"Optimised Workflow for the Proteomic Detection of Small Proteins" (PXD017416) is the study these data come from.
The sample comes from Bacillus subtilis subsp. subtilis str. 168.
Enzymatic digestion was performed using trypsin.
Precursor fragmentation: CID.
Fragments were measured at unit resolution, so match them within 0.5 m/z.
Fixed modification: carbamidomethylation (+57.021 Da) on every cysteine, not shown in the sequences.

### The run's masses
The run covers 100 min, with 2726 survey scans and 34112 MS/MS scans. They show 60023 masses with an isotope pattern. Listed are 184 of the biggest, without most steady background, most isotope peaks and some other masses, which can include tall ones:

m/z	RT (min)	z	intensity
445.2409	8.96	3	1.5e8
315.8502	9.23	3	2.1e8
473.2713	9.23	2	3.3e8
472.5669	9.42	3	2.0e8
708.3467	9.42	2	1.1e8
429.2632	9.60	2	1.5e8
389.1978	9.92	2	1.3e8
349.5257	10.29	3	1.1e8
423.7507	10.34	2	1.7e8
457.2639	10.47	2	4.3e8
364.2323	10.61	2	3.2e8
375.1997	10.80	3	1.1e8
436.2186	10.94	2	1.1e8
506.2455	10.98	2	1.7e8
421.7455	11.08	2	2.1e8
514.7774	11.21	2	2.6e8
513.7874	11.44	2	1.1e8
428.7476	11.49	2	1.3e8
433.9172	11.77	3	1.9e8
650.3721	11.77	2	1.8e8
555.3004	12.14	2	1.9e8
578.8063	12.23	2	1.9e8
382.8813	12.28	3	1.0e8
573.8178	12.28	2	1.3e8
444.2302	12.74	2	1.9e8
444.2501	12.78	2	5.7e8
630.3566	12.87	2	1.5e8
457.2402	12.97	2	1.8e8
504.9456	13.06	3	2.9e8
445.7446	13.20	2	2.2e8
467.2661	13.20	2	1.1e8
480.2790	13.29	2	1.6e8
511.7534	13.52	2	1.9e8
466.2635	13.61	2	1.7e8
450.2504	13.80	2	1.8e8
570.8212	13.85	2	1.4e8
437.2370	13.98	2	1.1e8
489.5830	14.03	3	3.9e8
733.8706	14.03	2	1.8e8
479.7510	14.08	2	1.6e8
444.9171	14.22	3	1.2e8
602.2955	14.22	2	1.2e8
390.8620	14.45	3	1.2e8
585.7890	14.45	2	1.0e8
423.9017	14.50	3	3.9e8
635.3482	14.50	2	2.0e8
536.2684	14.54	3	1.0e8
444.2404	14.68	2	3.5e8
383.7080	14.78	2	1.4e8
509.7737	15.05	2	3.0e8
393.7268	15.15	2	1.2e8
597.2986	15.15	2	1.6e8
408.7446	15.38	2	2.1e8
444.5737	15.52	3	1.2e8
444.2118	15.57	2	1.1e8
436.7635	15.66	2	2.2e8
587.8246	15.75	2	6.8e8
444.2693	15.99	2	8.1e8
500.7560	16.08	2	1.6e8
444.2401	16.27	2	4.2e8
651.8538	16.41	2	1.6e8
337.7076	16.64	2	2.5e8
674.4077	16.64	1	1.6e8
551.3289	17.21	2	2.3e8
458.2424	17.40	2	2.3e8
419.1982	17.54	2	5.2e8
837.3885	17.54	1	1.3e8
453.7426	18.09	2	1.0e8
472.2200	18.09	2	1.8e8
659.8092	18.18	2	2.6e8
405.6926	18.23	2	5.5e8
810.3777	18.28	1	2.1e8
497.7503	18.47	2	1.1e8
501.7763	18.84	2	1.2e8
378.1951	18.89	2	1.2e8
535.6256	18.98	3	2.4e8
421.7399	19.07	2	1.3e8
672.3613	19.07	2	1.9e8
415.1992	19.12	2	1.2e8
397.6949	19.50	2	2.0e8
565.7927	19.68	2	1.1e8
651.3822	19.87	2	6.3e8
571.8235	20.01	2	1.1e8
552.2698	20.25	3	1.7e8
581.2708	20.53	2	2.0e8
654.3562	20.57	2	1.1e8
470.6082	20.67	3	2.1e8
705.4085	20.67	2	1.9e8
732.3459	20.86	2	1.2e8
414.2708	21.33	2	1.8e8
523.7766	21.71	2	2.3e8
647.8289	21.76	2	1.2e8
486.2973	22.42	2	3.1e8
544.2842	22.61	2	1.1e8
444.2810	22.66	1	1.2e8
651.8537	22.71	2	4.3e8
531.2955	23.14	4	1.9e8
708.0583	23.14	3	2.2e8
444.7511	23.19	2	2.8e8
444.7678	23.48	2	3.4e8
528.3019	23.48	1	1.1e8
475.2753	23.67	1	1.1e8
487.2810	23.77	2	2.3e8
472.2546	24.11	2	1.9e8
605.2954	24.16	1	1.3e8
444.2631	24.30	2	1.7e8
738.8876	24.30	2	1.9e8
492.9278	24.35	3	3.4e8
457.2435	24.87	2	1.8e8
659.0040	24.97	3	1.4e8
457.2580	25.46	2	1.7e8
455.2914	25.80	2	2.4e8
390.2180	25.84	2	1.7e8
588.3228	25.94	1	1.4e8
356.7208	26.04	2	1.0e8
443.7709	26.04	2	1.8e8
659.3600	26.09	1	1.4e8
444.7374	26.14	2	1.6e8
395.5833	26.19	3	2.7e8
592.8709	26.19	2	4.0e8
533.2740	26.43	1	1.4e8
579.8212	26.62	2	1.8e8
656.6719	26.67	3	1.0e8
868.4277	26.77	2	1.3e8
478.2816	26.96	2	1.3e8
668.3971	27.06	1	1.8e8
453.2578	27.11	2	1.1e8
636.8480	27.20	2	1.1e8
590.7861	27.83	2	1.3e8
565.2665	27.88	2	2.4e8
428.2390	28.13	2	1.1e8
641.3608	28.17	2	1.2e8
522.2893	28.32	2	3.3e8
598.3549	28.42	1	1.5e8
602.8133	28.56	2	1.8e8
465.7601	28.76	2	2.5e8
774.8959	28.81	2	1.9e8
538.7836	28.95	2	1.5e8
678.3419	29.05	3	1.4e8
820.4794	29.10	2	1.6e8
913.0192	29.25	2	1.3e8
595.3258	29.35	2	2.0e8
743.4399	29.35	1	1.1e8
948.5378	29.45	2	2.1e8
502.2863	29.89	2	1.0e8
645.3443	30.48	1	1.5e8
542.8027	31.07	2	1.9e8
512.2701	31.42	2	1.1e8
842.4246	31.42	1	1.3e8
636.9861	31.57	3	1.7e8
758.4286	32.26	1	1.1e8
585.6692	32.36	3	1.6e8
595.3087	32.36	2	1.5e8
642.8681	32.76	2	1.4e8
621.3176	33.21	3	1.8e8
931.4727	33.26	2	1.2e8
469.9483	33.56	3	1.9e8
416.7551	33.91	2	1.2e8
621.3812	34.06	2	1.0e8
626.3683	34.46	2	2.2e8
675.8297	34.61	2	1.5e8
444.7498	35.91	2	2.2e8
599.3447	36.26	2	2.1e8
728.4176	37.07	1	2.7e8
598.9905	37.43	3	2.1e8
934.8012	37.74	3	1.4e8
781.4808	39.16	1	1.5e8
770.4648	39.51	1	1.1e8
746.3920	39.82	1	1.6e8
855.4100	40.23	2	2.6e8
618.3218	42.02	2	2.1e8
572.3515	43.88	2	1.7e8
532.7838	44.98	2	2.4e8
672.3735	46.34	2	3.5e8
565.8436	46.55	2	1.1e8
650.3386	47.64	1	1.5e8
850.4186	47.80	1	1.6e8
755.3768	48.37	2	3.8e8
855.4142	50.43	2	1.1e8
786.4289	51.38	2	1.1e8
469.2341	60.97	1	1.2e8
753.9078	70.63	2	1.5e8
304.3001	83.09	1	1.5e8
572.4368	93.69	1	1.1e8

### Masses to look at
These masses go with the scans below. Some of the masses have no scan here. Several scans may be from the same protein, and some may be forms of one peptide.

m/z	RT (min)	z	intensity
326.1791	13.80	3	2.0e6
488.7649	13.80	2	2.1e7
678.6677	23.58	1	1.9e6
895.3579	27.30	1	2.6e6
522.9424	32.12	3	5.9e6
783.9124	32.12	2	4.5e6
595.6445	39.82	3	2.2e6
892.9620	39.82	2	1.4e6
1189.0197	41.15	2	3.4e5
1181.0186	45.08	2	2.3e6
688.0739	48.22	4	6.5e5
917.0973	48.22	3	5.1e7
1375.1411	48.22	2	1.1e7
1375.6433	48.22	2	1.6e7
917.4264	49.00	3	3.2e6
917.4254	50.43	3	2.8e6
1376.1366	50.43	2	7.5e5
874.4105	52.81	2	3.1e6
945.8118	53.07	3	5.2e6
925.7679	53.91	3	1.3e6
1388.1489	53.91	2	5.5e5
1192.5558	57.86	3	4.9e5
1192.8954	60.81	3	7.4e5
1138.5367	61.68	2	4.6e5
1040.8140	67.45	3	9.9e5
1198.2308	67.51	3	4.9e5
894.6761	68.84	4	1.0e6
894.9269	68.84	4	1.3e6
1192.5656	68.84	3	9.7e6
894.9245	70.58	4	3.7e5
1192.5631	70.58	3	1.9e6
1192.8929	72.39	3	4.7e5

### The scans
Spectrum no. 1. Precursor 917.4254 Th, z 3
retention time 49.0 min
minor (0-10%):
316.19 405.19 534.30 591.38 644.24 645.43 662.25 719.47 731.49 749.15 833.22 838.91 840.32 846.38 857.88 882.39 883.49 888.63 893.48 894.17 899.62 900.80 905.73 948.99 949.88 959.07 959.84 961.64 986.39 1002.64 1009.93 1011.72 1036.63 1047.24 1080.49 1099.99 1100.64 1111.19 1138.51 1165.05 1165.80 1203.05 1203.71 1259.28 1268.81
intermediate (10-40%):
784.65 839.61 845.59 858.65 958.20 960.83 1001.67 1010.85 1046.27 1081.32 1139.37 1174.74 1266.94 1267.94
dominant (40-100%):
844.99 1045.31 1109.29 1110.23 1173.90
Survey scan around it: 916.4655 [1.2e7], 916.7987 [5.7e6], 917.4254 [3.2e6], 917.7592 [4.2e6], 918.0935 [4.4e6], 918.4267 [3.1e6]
Annotation:
m/z 405.19: b3
m/z 534.30: b4
m/z 644.24: b6-H2O
m/z 662.25: b6
m/z 719.47: y6
m/z 784.65: y13 2+
m/z 838.91: y22-H2O 3+
m/z 844.99: y22 3+
m/z 857.88: y14 2+
m/z 893.48: y15 2+
m/z 958.20: y16 2+
m/z 1001.67: y17 2+
m/z 1045.31: y18 2+
m/z 1080.49: b19 2+ or y19 2+
m/z 1109.29: y20 2+
m/z 1173.90: y21 2+
m/z 1266.94: y22 2+
Match: SMWEGASSEAFADQYEQ[+0.9840]LKPSFIK - 55% or SMWEGASSEAFADQ[+0.9840]YEQLKPSFIK - 35%
Too few site-determining ions to place the modification firmly.

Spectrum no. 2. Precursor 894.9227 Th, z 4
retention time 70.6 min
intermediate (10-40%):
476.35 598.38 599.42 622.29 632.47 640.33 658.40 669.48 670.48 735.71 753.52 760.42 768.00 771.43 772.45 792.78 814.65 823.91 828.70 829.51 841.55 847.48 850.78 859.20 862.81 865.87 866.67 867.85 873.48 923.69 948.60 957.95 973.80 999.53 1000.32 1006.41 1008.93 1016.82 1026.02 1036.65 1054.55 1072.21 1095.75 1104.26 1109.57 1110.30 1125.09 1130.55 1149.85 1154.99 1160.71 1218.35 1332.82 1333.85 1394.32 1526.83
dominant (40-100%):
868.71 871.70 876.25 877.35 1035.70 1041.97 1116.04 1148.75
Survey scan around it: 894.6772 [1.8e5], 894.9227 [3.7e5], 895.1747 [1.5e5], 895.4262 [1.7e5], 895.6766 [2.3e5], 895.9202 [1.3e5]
Annotation:
m/z 640.33: y6-H2O
m/z 658.40: y6
m/z 753.52: y7-H2O
m/z 771.43: y7
m/z 957.95: b17 2+
m/z 999.53: b9-NH3 or b18-H2O 2+
m/z 1008.93: b18 2+
m/z 1130.55: y10
m/z 1394.32: b25-H2O 2+
Match: MSDLLQDVNQQLDQTANTLESTDQ[+0.9840]DIANQIRG isolated at M+1 - 20% or MSDLLQDVNQ[+0.9840]QLDQTANTLESTDQDIANQIRG isolated at M+1 - 20%

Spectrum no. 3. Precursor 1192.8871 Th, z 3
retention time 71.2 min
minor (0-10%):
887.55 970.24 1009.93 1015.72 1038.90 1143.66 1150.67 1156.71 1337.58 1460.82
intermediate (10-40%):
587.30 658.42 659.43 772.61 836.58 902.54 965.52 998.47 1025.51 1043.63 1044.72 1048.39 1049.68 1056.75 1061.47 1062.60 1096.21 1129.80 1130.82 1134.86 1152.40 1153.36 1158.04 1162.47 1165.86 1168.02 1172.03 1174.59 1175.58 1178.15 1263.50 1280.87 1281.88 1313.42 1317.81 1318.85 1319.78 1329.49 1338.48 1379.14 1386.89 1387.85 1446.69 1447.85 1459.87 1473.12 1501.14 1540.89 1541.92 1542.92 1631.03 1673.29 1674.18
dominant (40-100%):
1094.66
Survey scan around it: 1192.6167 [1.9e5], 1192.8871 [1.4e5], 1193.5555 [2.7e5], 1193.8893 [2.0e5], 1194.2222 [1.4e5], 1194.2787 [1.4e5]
Annotation:
m/z 587.30: y5
m/z 658.42: y6
m/z 902.54: b8
m/z 998.47: b9-H2O
m/z 1038.90: y19 2+
m/z 1096.21: y20 2+
m/z 1130.82: b20 2+
m/z 1317.81: y12
m/z 1338.48: y24 2+
m/z 1387.85: y25 2+
m/z 1446.69: y13
m/z 1447.85: y13 M+1
m/z 1673.29: b30 2+
Match: MSDLLQDVNQQ[+0.9840]LDQ[+0.9840]TANTLESTDQDIANQIRG - 10% or MSDLLQDVNQ[+0.9840]QLDQ[+0.9840]TANTLESTDQDIANQIRG - 5% or MSDLLQDVNQQ[+0.9840]LDQTAN[+0.9840]TLESTDQDIANQIRG - 5% or MSDLLQDVNQ[+0.9840]QLDQTAN[+0.9840]TLESTDQDIANQIRG - 5%
Too few site-determining ions to place the modification firmly.

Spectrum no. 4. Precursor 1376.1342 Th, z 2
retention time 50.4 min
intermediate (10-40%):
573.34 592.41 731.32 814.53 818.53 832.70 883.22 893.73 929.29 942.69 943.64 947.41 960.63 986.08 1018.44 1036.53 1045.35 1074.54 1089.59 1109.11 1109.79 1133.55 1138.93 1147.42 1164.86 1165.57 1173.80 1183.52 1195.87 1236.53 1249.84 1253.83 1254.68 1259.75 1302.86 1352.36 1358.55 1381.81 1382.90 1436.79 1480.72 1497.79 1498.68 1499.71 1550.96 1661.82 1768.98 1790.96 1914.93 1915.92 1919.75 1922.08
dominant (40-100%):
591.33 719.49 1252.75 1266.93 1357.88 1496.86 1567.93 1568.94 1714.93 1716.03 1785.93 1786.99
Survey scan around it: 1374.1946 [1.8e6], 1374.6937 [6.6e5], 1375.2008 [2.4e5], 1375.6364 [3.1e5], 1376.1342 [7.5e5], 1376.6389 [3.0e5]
Annotation:
m/z 573.34: b5-H2O or y5-H2O
m/z 591.33: y5 or b5
m/z 719.49: y6
m/z 731.32: b7-H2O
m/z 814.53: y7-H2O
m/z 832.70: y7
m/z 893.73: y15 2+
m/z 942.69: y8-H2O
m/z 943.64: y8-NH3
m/z 947.41: b9-H2O
m/z 960.63: y8
m/z 1018.44: b10-H2O
m/z 1036.53: b10
m/z 1045.35: y18 2+
m/z 1089.59: y9
m/z 1109.11: y20 2+
m/z 1165.57: b11-H2O
m/z 1173.80: y21 2+
m/z 1183.52: b11
m/z 1236.53: b12-H2O
m/z 1252.75: y10
m/z 1253.83: y10 M+1
m/z 1266.93: y22 2+
m/z 1302.86: b23 2+
m/z 1381.81: y11
m/z 1382.90: y11 M+1
m/z 1480.72: b14-H2O
m/z 1496.86: y12
m/z 1497.79: y12 M+1
m/z 1498.68: b14
m/z 1567.93: y13
m/z 1568.94: y13 M+1
m/z 1661.82: b15
m/z 1714.93: y14
m/z 1716.03: y14 M+1
m/z 1768.98: y15-NH3
m/z 1785.93: y15
m/z 1786.99: y15 M+1
m/z 1914.93: y16
Match: SMWEGASSEAFADQ[+0.9840]YEQLKPSFIK isolated at M+1 - 90%

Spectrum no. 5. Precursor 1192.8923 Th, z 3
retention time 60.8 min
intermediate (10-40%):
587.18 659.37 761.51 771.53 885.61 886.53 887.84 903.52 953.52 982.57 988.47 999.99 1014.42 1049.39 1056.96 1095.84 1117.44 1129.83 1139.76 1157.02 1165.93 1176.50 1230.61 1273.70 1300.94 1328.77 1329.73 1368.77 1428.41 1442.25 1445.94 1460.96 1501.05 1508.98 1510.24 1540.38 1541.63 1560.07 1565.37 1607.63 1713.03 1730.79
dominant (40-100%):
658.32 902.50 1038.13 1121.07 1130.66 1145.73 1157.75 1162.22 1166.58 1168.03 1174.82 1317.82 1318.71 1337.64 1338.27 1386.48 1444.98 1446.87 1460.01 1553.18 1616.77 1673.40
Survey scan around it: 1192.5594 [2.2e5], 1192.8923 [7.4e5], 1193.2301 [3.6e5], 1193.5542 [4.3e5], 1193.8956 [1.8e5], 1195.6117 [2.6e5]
Annotation:
m/z 658.32: y6
m/z 659.37: y6 M+1
m/z 771.53: y7
m/z 885.61: b8-H2O
m/z 1129.83: y10
m/z 1130.66: b20 2+
m/z 1145.73: b10
m/z 1230.61: y11
m/z 1273.70: b11
m/z 1317.82: y12
m/z 1318.71: y12 M+1
m/z 1328.77: y24-H2O 2+
m/z 1368.77: b12-H2O
m/z 1444.98: y26 2+
m/z 1446.87: y13
m/z 1553.18: b28 2+
m/z 1560.07: y14
m/z 1616.77: b29 2+
m/z 1673.40: b30 2+
Match: MSDLLQ[+0.9840]DVNQQLDQ[+0.9840]TANTLESTDQDIANQIRG - 15% or MSDLLQDVNQ[+0.9840]QLDQ[+0.9840]TANTLESTDQDIANQIRG - 10% or MSDLLQDVN[+0.9840]QQLDQ[+0.9840]TANTLESTDQDIANQIRG - 10% or MSDLLQDVNQQ[+0.9840]LDQ[+0.9840]TANTLESTDQDIANQIRG - 10%
Too few site-determining ions to place the modification firmly.

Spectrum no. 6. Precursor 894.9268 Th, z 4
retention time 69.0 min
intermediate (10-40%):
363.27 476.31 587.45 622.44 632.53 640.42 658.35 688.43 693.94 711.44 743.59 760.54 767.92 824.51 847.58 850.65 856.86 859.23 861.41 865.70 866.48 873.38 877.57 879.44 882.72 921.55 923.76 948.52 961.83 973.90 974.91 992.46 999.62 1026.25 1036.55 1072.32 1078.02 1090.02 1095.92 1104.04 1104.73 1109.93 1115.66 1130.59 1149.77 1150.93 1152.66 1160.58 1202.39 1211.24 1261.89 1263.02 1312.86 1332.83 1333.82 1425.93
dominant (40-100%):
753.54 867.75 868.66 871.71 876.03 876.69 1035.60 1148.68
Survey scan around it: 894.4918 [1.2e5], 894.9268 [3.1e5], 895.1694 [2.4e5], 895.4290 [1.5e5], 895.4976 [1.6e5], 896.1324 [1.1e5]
Annotation: no assignments
Match: no reliable match

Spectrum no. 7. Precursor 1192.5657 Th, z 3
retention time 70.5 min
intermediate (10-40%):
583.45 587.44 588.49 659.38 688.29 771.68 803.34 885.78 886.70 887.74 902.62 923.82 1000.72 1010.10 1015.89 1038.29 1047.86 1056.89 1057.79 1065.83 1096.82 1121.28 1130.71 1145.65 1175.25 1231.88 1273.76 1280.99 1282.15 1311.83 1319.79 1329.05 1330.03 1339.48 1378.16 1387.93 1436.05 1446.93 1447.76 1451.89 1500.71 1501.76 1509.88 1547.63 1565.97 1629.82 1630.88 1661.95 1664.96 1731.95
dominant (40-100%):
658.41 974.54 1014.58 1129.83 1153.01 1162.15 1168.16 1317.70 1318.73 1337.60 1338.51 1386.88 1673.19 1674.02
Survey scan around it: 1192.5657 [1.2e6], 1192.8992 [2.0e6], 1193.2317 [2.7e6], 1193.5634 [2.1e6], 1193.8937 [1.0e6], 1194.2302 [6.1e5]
Annotation:
m/z 587.44: y5
m/z 658.41: y6
m/z 659.38: y6 M+1
m/z 688.29: b6
m/z 771.68: y7
m/z 803.34: b7
m/z 886.70: y8
m/z 902.62: b8
m/z 974.54: y18 2+
m/z 1129.83: b20 2+
m/z 1153.01: y21 2+
m/z 1280.99: y23 2+ or b23 2+
m/z 1318.73: y12
m/z 1319.79: y12 M+1
m/z 1337.60: y24 2+
m/z 1447.76: y13
m/z 1500.71: b13
m/z 1501.76: b13 M+1
m/z 1661.95: y15
m/z 1673.19: b30 2+
Match: MSDLLQDVNQQLDQTANTLESTDQ[+0.9840]DIANQIRG - 25% or MSDLLQDVNQQLDQTAN[+0.9840]TLESTDQDIANQIRG - 20% or MSDLLQDVNQQLDQTANTLESTDQDIAN[+0.9840]QIRG - 10% or MSDLLQDVNQQLDQTANTLESTDQDIANQ[+0.9840]IRG - 10%
Too few site-determining ions to place the modification firmly.

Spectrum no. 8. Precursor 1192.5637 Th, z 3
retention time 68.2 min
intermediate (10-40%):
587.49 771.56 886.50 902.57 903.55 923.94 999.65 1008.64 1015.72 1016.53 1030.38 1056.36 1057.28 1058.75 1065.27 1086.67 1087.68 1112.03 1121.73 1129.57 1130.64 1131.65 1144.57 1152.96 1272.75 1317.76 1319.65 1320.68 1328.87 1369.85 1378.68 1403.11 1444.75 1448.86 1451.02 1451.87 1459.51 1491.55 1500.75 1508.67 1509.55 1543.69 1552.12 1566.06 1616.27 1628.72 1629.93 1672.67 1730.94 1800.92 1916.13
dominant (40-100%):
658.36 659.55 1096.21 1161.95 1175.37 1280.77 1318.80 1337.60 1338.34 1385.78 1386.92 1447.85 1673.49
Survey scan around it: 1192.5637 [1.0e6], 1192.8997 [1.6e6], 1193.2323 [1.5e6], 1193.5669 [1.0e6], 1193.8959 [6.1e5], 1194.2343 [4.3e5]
Annotation:
m/z 587.49: y5
m/z 658.36: y6
m/z 659.55: y6 M+1
m/z 771.56: y7
m/z 886.50: y8
m/z 902.57: b8
m/z 903.55: b8 M+1
m/z 923.94: y17 2+
m/z 999.65: b18-H2O 2+ or b9-NH3
m/z 1008.64: b18 2+
m/z 1015.72: y9
m/z 1056.36: b19-H2O 2+
m/z 1065.27: b19 2+
m/z 1096.21: y20 2+
m/z 1129.57: b20 2+
m/z 1130.64: y10
m/z 1131.65: y10 M+1
m/z 1144.57: b10
m/z 1152.96: y21 2+
m/z 1272.75: b11
m/z 1280.77: y23 2+
m/z 1318.80: y12
m/z 1319.65: y12 M+1
m/z 1328.87: y24-H2O 2+
m/z 1337.60: y24 2+
m/z 1385.78: b12
m/z 1386.92: b12 M+1
m/z 1403.11: b25 2+
m/z 1444.75: y26 2+
m/z 1447.85: y13
m/z 1448.86: y13 M+1
m/z 1451.02: b26-H2O 2+
m/z 1500.75: b13
m/z 1508.67: y27 2+
m/z 1616.27: b29 2+
m/z 1628.72: b14
m/z 1672.67: b30 2+
m/z 1800.92: b16
Match: MSDLLQDVNQQLDQTANTLESTDQ[+0.9840]DIANQIRG - 90%

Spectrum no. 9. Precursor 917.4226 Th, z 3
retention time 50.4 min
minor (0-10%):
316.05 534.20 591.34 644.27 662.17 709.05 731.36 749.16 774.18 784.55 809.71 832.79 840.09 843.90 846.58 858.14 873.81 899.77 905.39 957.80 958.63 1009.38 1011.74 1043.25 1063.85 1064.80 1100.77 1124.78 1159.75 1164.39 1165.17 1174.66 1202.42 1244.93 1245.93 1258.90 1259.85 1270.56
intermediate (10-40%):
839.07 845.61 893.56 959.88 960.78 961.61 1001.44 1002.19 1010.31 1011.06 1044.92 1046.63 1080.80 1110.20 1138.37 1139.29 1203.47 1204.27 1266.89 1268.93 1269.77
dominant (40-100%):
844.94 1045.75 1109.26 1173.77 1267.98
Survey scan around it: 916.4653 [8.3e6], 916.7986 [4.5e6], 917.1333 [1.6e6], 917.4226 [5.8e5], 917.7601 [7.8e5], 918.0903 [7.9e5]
Annotation:
m/z 534.20: b4
m/z 644.27: b6-H2O
m/z 662.17: b6
m/z 731.36: b7-H2O
m/z 784.55: y13 2+
m/z 844.94: y22 3+
m/z 858.14: y14 2+
m/z 893.56: y15 2+
m/z 959.88: b17 2+
m/z 1001.44: y17 2+
m/z 1044.92: y18 2+
m/z 1080.80: y19 2+ or b19 2+
m/z 1109.26: y20 2+
m/z 1173.77: y21 2+
m/z 1266.89: y22 2+
Match: SMWEGASSEAFADQYEQ[+0.9840]LKPSFIK - 75% or SMWEGASSEAFADQ[+0.9840]YEQLKPSFIK - 20%
Too few site-determining ions to place the modification firmly.

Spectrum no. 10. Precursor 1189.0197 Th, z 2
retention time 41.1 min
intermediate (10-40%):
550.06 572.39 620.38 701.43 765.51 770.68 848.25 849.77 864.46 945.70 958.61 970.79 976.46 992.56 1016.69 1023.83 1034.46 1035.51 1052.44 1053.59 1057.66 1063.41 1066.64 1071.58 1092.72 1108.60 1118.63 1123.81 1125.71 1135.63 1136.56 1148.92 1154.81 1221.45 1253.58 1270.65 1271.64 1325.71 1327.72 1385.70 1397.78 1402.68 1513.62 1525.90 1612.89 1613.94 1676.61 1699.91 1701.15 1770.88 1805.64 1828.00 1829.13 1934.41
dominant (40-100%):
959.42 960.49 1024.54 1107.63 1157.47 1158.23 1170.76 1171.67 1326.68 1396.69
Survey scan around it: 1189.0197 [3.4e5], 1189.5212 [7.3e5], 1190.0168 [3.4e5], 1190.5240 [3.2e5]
Annotation:
m/z 550.06: b4
m/z 572.39: y5
m/z 701.43: y6
m/z 765.51: b7
m/z 864.46: y7
m/z 992.56: y8
m/z 1034.46: b10-H2O
m/z 1035.51: b10-H2O M+1
m/z 1052.44: b10
m/z 1053.59: b10 M+1
m/z 1107.63: y9
m/z 1108.60: y9 M+1
m/z 1136.56: b20 2+ or y20-H2O 2+
m/z 1270.65: b12
m/z 1271.64: b12 M+1
m/z 1325.71: y11
m/z 1385.70: b13
m/z 1396.69: y12
m/z 1397.78: y12 M+1
m/z 1513.62: b14
m/z 1525.90: y13
m/z 1612.89: y14
m/z 1613.94: y14 M+1
m/z 1676.61: b15
m/z 1699.91: y15
m/z 1770.88: y16
m/z 1805.64: b16
m/z 1828.00: y17
m/z 1829.13: y17 M+1
Match: SM[+15.9949]WEGASSEAFADQYEQLKPS - 98%

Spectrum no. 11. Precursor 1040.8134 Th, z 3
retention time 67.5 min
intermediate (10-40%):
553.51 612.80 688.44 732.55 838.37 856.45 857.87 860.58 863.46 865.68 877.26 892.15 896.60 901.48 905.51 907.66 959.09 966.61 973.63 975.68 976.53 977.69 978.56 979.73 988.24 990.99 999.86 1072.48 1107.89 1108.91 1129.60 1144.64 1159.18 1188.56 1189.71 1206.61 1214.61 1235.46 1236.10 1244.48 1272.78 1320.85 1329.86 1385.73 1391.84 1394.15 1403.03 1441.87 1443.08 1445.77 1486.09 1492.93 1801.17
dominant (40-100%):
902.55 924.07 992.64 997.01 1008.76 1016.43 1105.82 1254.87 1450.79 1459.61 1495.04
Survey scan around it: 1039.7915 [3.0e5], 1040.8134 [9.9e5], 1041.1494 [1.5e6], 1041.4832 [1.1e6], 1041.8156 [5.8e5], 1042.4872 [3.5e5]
Compared with scan 8, the neutral mass is about 455.25 Da lighter. Recurring here: that scan's b8, b10, b11, b12, b16, b18 2+, b20 2+ and b25 2+. Shifted by that mass: that scan's y12 to 863.46 (y8 here), y13 to 992.64 (y9 here).
Annotation:
m/z 688.44: b6
m/z 863.46: y8
m/z 865.68: b15 2+
m/z 892.15: b16-H2O 2+
m/z 902.55: b8
m/z 992.64: y9
m/z 999.86: b18-H2O 2+
m/z 1008.76: b18 2+
m/z 1105.82: y10
m/z 1129.60: b20 2+
m/z 1144.64: b10
m/z 1189.71: y11-NH3
m/z 1206.61: y11
m/z 1272.78: b11
m/z 1320.85: y12
m/z 1385.73: b12
m/z 1391.84: y13
m/z 1403.03: b25 2+
m/z 1459.61: b26 2+
m/z 1486.09: b27-H2O 2+
m/z 1492.93: y14
m/z 1495.04: b27 2+
m/z 1801.17: b16
Match: MSDLLQDVNQQLDQTANTLESTDQDIAN - 90%

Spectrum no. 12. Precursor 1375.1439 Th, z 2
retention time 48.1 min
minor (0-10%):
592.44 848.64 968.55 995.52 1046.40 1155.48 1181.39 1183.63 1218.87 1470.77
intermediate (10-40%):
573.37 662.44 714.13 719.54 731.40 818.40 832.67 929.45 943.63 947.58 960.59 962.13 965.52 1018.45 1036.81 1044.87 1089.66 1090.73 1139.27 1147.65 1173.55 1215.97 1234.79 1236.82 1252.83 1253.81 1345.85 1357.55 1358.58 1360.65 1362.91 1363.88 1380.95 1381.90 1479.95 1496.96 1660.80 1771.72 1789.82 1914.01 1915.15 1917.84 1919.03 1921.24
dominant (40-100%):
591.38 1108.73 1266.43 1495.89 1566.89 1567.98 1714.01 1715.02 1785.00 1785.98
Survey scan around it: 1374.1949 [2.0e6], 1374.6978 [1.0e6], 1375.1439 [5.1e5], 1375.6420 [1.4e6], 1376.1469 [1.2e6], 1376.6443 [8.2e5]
Annotation:
m/z 573.37: b5-H2O or y5-H2O
m/z 591.38: y5 or b5
m/z 662.44: b6
m/z 719.54: y6
m/z 731.40: b7-H2O
m/z 818.40: b8-H2O
m/z 832.67: y7
m/z 943.63: y8-NH3
m/z 947.58: b9-H2O
m/z 960.59: y8
m/z 965.52: b9
m/z 1018.45: b10-H2O
m/z 1044.87: y18 2+
m/z 1089.66: y9
m/z 1108.73: y20 2+
m/z 1155.48: a11
m/z 1183.63: b11
m/z 1234.79: y10-H2O
m/z 1252.83: y10
m/z 1253.81: y10 M+1
m/z 1266.43: y22 2+
m/z 1362.91: y11-H2O
m/z 1363.88: y11-H2O M+1
m/z 1380.95: y11
m/z 1381.90: y11 M+1
m/z 1495.89: y12
m/z 1496.96: y12 M+1
m/z 1566.89: y13
m/z 1567.98: y13 M+1
m/z 1660.80: b15
m/z 1714.01: y14
m/z 1715.02: y14 M+1
m/z 1771.72: b16-H2O
m/z 1785.00: y15
m/z 1785.98: y15 M+1
m/z 1789.82: b16
m/z 1914.01: y16
m/z 1915.15: y16 M+1
m/z 1917.84: b17
m/z 1919.03: b17 M+1
Match: SMWEGASSEAFADQYEQLKPSFIK - 99%

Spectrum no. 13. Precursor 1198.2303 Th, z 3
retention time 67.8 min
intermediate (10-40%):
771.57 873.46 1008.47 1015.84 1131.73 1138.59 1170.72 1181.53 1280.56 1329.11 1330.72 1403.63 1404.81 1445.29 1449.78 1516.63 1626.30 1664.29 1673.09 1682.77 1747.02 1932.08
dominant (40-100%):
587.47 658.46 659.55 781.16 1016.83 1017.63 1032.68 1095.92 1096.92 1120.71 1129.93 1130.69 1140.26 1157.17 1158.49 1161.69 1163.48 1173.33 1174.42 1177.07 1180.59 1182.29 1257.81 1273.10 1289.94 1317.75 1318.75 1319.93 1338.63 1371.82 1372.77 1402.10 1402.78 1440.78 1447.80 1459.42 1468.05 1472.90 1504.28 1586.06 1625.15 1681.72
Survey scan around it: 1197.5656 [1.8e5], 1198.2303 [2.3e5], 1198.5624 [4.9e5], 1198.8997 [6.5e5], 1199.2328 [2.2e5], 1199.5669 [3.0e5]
Annotation:
m/z 587.47: y5
m/z 658.46: y6
m/z 771.57: y7
m/z 1130.69: y10
m/z 1131.73: y10 M+1
m/z 1161.69: b10
m/z 1289.94: b23 2+
m/z 1318.75: y12
m/z 1319.93: y12 M+1
m/z 1402.78: b12
m/z 1403.63: b12 M+1
m/z 1445.29: y26 2+
m/z 1447.80: y13
m/z 1459.42: b26-H2O 2+
m/z 1625.15: b29 2+
m/z 1681.72: b30 2+
m/z 1932.08: b17
Match: M[+15.9949]SDLLQDVN[+0.9840]QQLDQTANTLESTDQ[+0.9840]DIANQIRG - 20% or M[+15.9949]SDLLQ[+0.9840]DVNQQLDQTANTLESTDQ[+0.9840]DIANQIRG - 15% or M[+15.9949]SDLLQDVNQ[+0.9840]QLDQTANTLESTDQDIANQIRG isolated at M+1 - 10% or M[+15.9949]SDLLQDVNQQLDQTANTLESTDQDIAN[+0.9840]QIRG isolated at M+1 - 5%

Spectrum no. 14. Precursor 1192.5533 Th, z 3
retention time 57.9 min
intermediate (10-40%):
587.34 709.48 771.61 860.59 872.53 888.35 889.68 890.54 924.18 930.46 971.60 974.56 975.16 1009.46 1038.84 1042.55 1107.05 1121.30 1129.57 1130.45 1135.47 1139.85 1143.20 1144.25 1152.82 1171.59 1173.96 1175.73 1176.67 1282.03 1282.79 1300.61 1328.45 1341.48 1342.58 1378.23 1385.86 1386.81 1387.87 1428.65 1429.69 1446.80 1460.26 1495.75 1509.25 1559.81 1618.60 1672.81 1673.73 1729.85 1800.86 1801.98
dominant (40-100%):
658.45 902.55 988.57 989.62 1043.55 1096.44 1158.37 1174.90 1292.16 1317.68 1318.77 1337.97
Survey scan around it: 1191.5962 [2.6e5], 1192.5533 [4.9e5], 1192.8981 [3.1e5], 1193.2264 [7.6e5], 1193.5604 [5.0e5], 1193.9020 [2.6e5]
The same precursor as scan 8, but 10 min earlier. A modification may sit on another residue here, which would move the fragments between the two sites. The peaks in common include that scan's b30 2+, y5, y6, y7, y17 2+, y20 2+, y21 2+ and y24 2+.
Annotation:
m/z 587.34: y5
m/z 658.45: y6
m/z 771.61: y7
m/z 888.35: y16 2+
m/z 902.55: b8
m/z 924.18: y17 2+
m/z 974.56: y18 2+
m/z 1009.46: b18 2+
m/z 1038.84: y19 2+
m/z 1096.44: y20 2+
m/z 1121.30: b20-H2O 2+
m/z 1129.57: y10
m/z 1130.45: b20 2+
m/z 1152.82: y21 2+
m/z 1173.96: b21 2+
m/z 1282.03: b23 2+
m/z 1300.61: y12-NH3
m/z 1317.68: y12
m/z 1318.77: y12 M+1
m/z 1337.97: y24 2+
m/z 1378.23: y25-H2O 2+
m/z 1385.86: b12
m/z 1386.81: b12 M+1
m/z 1429.69: y13-NH3
m/z 1446.80: y13
m/z 1559.81: y14
m/z 1672.81: b30 2+
m/z 1729.85: b15
m/z 1800.86: b16
m/z 1801.98: b16 M+1
Match: MSDLLQDVNQQLDQTAN[+0.9840]TLESTDQDIANQIRG - 75%

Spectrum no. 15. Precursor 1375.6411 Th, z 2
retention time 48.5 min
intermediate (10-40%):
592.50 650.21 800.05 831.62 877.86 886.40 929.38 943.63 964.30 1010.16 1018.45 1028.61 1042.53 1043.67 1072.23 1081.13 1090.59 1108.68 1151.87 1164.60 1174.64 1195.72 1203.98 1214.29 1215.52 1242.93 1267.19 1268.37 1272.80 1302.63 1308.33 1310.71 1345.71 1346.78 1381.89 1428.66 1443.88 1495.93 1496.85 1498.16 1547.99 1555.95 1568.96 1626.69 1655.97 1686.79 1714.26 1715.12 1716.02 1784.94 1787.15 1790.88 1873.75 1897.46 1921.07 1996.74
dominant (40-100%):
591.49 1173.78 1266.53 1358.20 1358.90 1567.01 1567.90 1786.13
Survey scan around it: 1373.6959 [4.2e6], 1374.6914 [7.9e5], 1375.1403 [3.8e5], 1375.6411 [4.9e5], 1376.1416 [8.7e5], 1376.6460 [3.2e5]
Annotation:
m/z 591.49: y5
m/z 592.50: y5 M+1
m/z 943.63: y8-NH3
m/z 1018.45: b10-H2O
m/z 1173.78: y21 2+
m/z 1266.53: y22 2+
m/z 1381.89: y11
m/z 1496.85: y12
m/z 1567.90: y13
m/z 1568.96: y13 M+1
m/z 1715.12: y14
m/z 1716.02: y14 M+1
m/z 1786.13: y15
m/z 1787.15: y15 M+1
m/z 1790.88: b16
Match: SMWEGASSEAFADQ[+0.9840]YEQLKPSFIK - 50% or SMWEGASSEAFADQYEQ[+0.9840]LKPSFIK - 45%
Too few site-determining ions to place the modification firmly.

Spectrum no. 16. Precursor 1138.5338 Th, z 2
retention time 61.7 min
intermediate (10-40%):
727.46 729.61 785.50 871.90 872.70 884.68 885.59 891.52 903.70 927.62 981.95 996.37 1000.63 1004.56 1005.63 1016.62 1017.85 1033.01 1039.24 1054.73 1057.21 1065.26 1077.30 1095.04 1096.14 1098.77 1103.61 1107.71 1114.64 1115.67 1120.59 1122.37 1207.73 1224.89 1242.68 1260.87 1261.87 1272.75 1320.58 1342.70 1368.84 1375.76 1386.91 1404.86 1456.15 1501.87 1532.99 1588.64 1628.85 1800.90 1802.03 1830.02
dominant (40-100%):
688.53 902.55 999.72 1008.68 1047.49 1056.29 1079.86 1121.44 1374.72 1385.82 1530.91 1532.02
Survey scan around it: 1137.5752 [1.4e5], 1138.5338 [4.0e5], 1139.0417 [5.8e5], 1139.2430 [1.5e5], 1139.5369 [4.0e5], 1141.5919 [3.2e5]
Relative to scan 11, the neutral mass is about 844.37 Da lighter. The peaks in common include scan 11's b6, b8, b11, b12 and b16.
Annotation:
m/z 688.53: b6
m/z 785.50: b7-H2O
m/z 885.59: b8-NH3
m/z 891.52: y8
m/z 902.55: b8
m/z 903.70: b8 M+1
m/z 1004.56: y9
m/z 1005.63: y9 M+1
m/z 1016.62: b9
m/z 1114.64: y10-H2O
m/z 1242.68: y11-H2O
m/z 1272.75: b11
m/z 1374.72: y12
m/z 1375.76: y12 M+1
m/z 1385.82: b12
m/z 1386.91: b12 M+1
m/z 1588.64: y14
m/z 1628.85: b14
m/z 1800.90: b16
m/z 1802.03: b16 M+1
m/z 1830.02: y16
Match: MSDLLQDVNQQLDQTANTLE - 90%

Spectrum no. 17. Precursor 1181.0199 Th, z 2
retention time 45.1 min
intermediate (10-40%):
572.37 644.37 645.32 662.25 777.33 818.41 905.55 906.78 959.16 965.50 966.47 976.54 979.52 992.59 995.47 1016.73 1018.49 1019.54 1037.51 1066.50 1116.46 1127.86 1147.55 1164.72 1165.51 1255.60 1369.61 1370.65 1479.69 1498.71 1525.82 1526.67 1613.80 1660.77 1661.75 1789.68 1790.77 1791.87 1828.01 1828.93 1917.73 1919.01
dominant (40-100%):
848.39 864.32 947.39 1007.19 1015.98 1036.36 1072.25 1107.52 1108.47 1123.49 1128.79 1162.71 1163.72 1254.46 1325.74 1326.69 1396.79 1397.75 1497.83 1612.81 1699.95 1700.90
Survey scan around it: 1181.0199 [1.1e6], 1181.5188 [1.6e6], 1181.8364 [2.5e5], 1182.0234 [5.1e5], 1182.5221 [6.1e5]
Relative to scan 10, the neutral mass is about 16.00 Da lighter. The peaks in common include scan 10's y8, y9, y11, y12, y13, y14, y15 and y17. Shifted by that mass: that scan's b10 to 1036.36, b12 to 1254.46, b13 to 1369.61, b14 to 1497.83, b15 to 1660.77.
Annotation:
m/z 572.37: y5
m/z 644.37: b6-H2O
m/z 662.25: b6
m/z 818.41: b8-H2O
m/z 864.32: y7
m/z 905.55: y17-H2O 2+
m/z 947.39: b9-H2O
m/z 965.50: b9
m/z 966.47: b9 M+1
m/z 992.59: y8
m/z 1018.49: b10-H2O
m/z 1036.36: b10
m/z 1037.51: b10 M+1
m/z 1072.25: y19 2+
m/z 1107.52: y9
m/z 1128.79: b20 2+ or y20-H2O 2+
m/z 1165.51: b11-H2O
m/z 1254.46: b12
m/z 1255.60: b12 M+1
m/z 1325.74: y11
m/z 1326.69: y11 M+1
m/z 1369.61: b13
m/z 1370.65: b13 M+1
m/z 1396.79: y12
m/z 1397.75: y12 M+1
m/z 1479.69: b14-H2O
m/z 1497.83: b14
m/z 1498.71: b14 M+1
m/z 1525.82: y13
m/z 1526.67: y13 M+1
m/z 1612.81: y14
m/z 1613.80: y14 M+1
m/z 1660.77: b15
m/z 1661.75: b15 M+1
m/z 1699.95: y15
m/z 1700.90: y15 M+1
m/z 1789.68: b16
m/z 1828.01: y17
m/z 1828.93: y17 M+1
m/z 1917.73: b17
Match: SMWEGASSEAFADQYEQLKPS - 99%

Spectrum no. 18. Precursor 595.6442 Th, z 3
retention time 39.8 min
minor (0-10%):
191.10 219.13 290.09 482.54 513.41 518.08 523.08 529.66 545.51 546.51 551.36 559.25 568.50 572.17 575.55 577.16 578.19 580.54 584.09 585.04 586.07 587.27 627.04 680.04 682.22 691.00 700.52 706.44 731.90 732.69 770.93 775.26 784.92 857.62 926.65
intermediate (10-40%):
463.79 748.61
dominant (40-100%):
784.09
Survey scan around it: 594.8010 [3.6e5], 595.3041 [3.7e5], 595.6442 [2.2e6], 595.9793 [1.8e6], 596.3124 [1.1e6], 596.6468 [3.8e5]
Compared with scan 12, the neutral mass is about 964.36 Da lighter. Moved by the same mass, divided by the ion's charge: scan 12's b11 to 219.13 (b2 here), y20 2+ to 627.04 (y10 2+ here), y22 2+ to 784.09 (y13 2+ here).
Annotation:
m/z 191.10: a2
m/z 219.13: b2
m/z 523.08: y13 3+
m/z 545.51: y9 2+
m/z 572.17: y14 3+
m/z 627.04: y10 2+
m/z 691.00: y11 2+
m/z 748.61: y12 2+
m/z 784.09: y13 2+
m/z 857.62: y14 2+
Match: AFADQYEQLKPSFIK - 90%

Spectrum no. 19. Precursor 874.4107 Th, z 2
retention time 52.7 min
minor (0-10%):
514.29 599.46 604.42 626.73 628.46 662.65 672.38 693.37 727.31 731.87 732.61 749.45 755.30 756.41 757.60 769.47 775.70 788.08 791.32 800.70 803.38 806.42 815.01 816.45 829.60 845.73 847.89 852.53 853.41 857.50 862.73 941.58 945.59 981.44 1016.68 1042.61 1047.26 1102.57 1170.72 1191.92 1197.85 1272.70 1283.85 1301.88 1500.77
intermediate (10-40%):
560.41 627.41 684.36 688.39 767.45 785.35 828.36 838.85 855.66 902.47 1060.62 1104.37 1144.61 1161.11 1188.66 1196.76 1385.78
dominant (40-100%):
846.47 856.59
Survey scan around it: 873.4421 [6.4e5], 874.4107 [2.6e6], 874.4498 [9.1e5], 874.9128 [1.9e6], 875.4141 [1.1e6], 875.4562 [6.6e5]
Relative to scan 16, the neutral mass is about 528.25 Da lighter. Recurring here: scan 16's b6, b8, b9, b11 and b12. Moved by the same mass: that scan's y12 to 846.47 (y7 here), y14 to 1060.62 (y9 here), y16 to 1301.88 (y11 here).
Annotation:
m/z 560.41: b5
m/z 604.42: y5
m/z 688.39: b6
m/z 785.35: b7-H2O
m/z 803.38: b7
m/z 846.47: y7
m/z 902.47: b8
m/z 945.59: y8
m/z 1016.68: b9
m/z 1042.61: y9-H2O
m/z 1060.62: y9
m/z 1144.61: b10
m/z 1170.72: y10-H2O
m/z 1188.66: y10
m/z 1272.70: b11
m/z 1283.85: y11-H2O
m/z 1301.88: y11
m/z 1385.78: b12
m/z 1500.77: b13
Match: MSDLLQDVNQQLDQT - 99%

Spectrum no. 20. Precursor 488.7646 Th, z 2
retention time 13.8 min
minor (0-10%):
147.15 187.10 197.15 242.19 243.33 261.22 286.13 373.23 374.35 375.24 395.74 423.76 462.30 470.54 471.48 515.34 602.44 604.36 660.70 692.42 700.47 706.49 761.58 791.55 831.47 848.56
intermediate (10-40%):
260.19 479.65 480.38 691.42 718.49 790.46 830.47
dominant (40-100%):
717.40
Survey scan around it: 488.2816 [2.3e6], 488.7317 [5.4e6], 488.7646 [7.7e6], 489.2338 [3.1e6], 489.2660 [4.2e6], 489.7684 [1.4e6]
Annotation:
m/z 147.15: y1
m/z 242.19: y2-H2O
m/z 260.19: y2
m/z 479.65: precursor-H2O 2+
m/z 515.34: b4
m/z 700.47: b6-NH3
m/z 717.40: b6
m/z 718.49: b6 M+1
m/z 830.47: b7
m/z 831.47: b7 M+1
Match: NRMISDLK - 99%

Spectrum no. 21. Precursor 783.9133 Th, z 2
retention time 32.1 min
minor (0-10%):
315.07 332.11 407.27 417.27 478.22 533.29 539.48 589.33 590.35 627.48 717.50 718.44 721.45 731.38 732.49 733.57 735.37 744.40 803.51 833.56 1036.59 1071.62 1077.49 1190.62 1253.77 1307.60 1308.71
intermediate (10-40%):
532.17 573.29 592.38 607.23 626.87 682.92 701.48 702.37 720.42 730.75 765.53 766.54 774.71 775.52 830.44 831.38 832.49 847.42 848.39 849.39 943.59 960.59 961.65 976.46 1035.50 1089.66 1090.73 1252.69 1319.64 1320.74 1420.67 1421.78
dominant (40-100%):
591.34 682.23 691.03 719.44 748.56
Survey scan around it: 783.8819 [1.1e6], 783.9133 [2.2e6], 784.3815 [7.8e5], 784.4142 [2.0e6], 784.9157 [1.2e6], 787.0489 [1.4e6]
Against scan 18, this peptide measures about 218.10 Da lighter. Recurring here: that scan's y10 2+, y11 2+ and y12 2+.
Annotation:
m/z 315.07: b3
m/z 407.27: y3
m/z 478.22: b4
m/z 573.29: y5-H2O
m/z 589.33: b5-H2O
m/z 591.34: y5
m/z 592.38: y5 M+1
m/z 607.23: b5
m/z 626.87: y10 2+
m/z 691.03: y11 2+
m/z 701.48: y6-H2O
m/z 719.44: y6
m/z 720.42: y6 M+1
m/z 735.37: b6
m/z 748.56: y12 2+
m/z 774.71: precursor-H2O 2+
m/z 830.44: b7-H2O
m/z 832.49: y7
m/z 833.56: y7 M+1
m/z 848.39: b7
m/z 849.39: b7 M+1
m/z 943.59: y8-NH3
m/z 960.59: y8
m/z 961.65: y8 M+1
m/z 976.46: b8
m/z 1071.62: y9-H2O
m/z 1089.66: y9
m/z 1090.73: y9 M+1
m/z 1252.69: y10
m/z 1253.77: y10 M+1
m/z 1307.60: b11
m/z 1308.71: b11 M+1
m/z 1420.67: b12
m/z 1421.78: b12 M+1
Match: ADQYEQLKPSFIK - 99%

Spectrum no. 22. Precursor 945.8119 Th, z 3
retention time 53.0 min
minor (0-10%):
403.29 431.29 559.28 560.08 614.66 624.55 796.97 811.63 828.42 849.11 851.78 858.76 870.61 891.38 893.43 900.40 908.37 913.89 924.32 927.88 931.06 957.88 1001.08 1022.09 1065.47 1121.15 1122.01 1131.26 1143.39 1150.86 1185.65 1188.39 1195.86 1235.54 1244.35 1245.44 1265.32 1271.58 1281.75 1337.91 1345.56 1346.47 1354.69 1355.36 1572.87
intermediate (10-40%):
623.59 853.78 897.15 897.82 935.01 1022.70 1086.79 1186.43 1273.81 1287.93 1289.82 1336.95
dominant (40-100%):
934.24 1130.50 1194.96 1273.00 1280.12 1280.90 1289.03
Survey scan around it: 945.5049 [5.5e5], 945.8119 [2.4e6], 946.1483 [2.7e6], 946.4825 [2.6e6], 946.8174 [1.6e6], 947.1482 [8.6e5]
Annotation:
m/z 431.29: b4-NH3
m/z 559.28: b5-H2O
m/z 560.08: b5-H2O M+1
m/z 623.59: y10 2+
m/z 893.43: a8
m/z 897.15: b23 3+ or y23-H2O 3+
m/z 1022.70: y17 2+
m/z 1065.47: b18 2+
m/z 1086.79: y18 2+
m/z 1130.50: y19 2+
m/z 1186.43: y20-NH3 2+
m/z 1194.96: y20 2+
m/z 1244.35: y21 2+
m/z 1273.00: y22 2+
m/z 1289.03: b22 2+
m/z 1354.69: y23 2+
Match: QYGVESQEVLNQ[+0.9840]VDRLNRMISDLK - 30% or QYGVESQEVLNQVDRLN[+0.9840]RMISDLK - 25% or QYGVESQEVLN[+0.9840]QVDRLNRMISDLK - 20% or QYGVESQ[+0.9840]EVLNQVDRLNRMISDLK - 10%
Too few site-determining ions to place the modification firmly.

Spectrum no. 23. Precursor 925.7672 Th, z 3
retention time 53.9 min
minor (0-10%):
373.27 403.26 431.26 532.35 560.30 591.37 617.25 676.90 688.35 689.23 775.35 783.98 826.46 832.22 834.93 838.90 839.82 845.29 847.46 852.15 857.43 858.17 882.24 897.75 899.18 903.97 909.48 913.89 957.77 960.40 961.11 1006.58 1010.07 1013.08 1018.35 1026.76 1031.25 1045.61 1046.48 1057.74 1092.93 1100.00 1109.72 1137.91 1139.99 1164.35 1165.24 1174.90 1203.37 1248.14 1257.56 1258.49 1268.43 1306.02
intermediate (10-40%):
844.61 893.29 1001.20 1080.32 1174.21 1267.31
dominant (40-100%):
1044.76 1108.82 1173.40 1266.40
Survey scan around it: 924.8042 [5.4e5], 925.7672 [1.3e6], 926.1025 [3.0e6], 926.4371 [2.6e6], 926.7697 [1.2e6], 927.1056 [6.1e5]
Relative to scan 12, the neutral mass is about 26.01 Da heavier. Recurring here: scan 12's y18 2+, y20 2+ and y22 2+. Shifted by that mass: that scan's b6 to 688.35.
Annotation:
m/z 431.26: b3
m/z 560.30: b4
m/z 591.37: y5
m/z 617.25: b5
m/z 688.35: b6
m/z 689.23: b6 M+1
m/z 775.35: b7
m/z 783.98: y13 2+
m/z 857.43: y14 2+
m/z 893.29: y15 2+
m/z 957.77: y16 2+
m/z 1001.20: y17 2+
m/z 1044.76: y18 2+
m/z 1080.32: y19 2+
m/z 1108.82: y20 2+
m/z 1173.40: y21 2+
m/z 1266.40: y22 2+
Match: [+26.0157]-SMWEGASSEAFADQYEQLKPSFIK - 90%

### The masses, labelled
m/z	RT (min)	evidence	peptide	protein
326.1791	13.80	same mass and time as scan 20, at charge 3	NRMISDLK	yukE
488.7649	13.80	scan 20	NRMISDLK	yukE
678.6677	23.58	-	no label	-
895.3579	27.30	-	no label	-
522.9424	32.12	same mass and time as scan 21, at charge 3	ADQYEQLKPSFIK	yukE
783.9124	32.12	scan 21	ADQYEQLKPSFIK	yukE
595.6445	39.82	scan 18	AFADQYEQLKPSFIK	yukE
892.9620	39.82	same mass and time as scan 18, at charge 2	AFADQYEQLKPSFIK	yukE
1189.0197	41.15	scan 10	SM[+15.9949]WEGASSEAFADQYEQLKPS	yukE
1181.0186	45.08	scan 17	SMWEGASSEAFADQYEQLKPS	yukE
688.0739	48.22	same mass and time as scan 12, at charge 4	SMWEGASSEAFADQYEQLKPSFIK	yukE
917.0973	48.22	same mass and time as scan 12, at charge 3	SMWEGASSEAFADQYEQLKPSFIK	yukE
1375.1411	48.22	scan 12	SMWEGASSEAFADQYEQLKPSFIK	yukE
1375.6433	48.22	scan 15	SMWEGASSEAFADQ[+0.9840]YEQLKPSFIK (site uncertain)	yukE
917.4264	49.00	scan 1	SMWEGASSEAFADQYEQ[+0.9840]LKPSFIK (site uncertain)	yukE
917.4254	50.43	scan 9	SMWEGASSEAFADQYEQ[+0.9840]LKPSFIK (site uncertain)	yukE
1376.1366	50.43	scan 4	SMWEGASSEAFADQ[+0.9840]YEQLKPSFIK isolated at M+1	yukE
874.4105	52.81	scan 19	MSDLLQDVNQQLDQT	yukE
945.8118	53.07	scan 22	QYGVESQEVLNQ[+0.9840]VDRLNRMISDLK (site uncertain)	yukE
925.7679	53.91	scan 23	[+26.0157]-SMWEGASSEAFADQYEQLKPSFIK	yukE
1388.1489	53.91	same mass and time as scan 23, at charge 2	[+26.0157]-SMWEGASSEAFADQYEQLKPSFIK	yukE
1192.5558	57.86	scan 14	MSDLLQDVNQQLDQTAN[+0.9840]TLESTDQDIANQIRG (uncertain)	yukE, if the peptide is right
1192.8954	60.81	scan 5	MSDLLQ[+0.9840]DVNQQLDQ[+0.9840]TANTLESTDQDIANQIRG (only a guess)	yukE, if the peptide is right
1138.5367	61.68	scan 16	MSDLLQDVNQQLDQTANTLE	yukE
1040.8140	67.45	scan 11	MSDLLQDVNQQLDQTANTLESTDQDIAN	yukE
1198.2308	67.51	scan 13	M[+15.9949]SDLLQDVN[+0.9840]QQLDQTANTLESTDQ[+0.9840]DIANQIRG (only a guess)	yukE, if the peptide is right
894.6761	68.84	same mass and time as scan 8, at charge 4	MSDLLQDVNQQLDQTANTLESTDQ[+0.9840]DIANQIRG	yukE
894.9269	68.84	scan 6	no label	-
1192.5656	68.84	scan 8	MSDLLQDVNQQLDQTANTLESTDQ[+0.9840]DIANQIRG	yukE
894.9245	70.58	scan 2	MSDLLQDVNQQLDQTANTLESTDQ[+0.9840]DIANQIRG isolated at M+1 (only a guess)	yukE, if the peptide is right
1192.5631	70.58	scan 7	MSDLLQDVNQQLDQTANTLESTDQ[+0.9840]DIANQIRG (only a guess)	yukE, if the peptide is right
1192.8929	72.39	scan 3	MSDLLQDVNQQ[+0.9840]LDQ[+0.9840]TANTLESTDQDIANQIRG (only a guess)	yukE, if the peptide is right

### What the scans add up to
- Scans 1, 4, 8, 9, 10, 11, 12, 15, 16, 17, 18, 19, 20, 21, 22 and 23: 10 peptides of Protein YukE (yukE, C0SP85). These scans cover residues 18-97 of its 97 residues. Scans 2, 3, 5, 7, 13 and 14 may belong here too.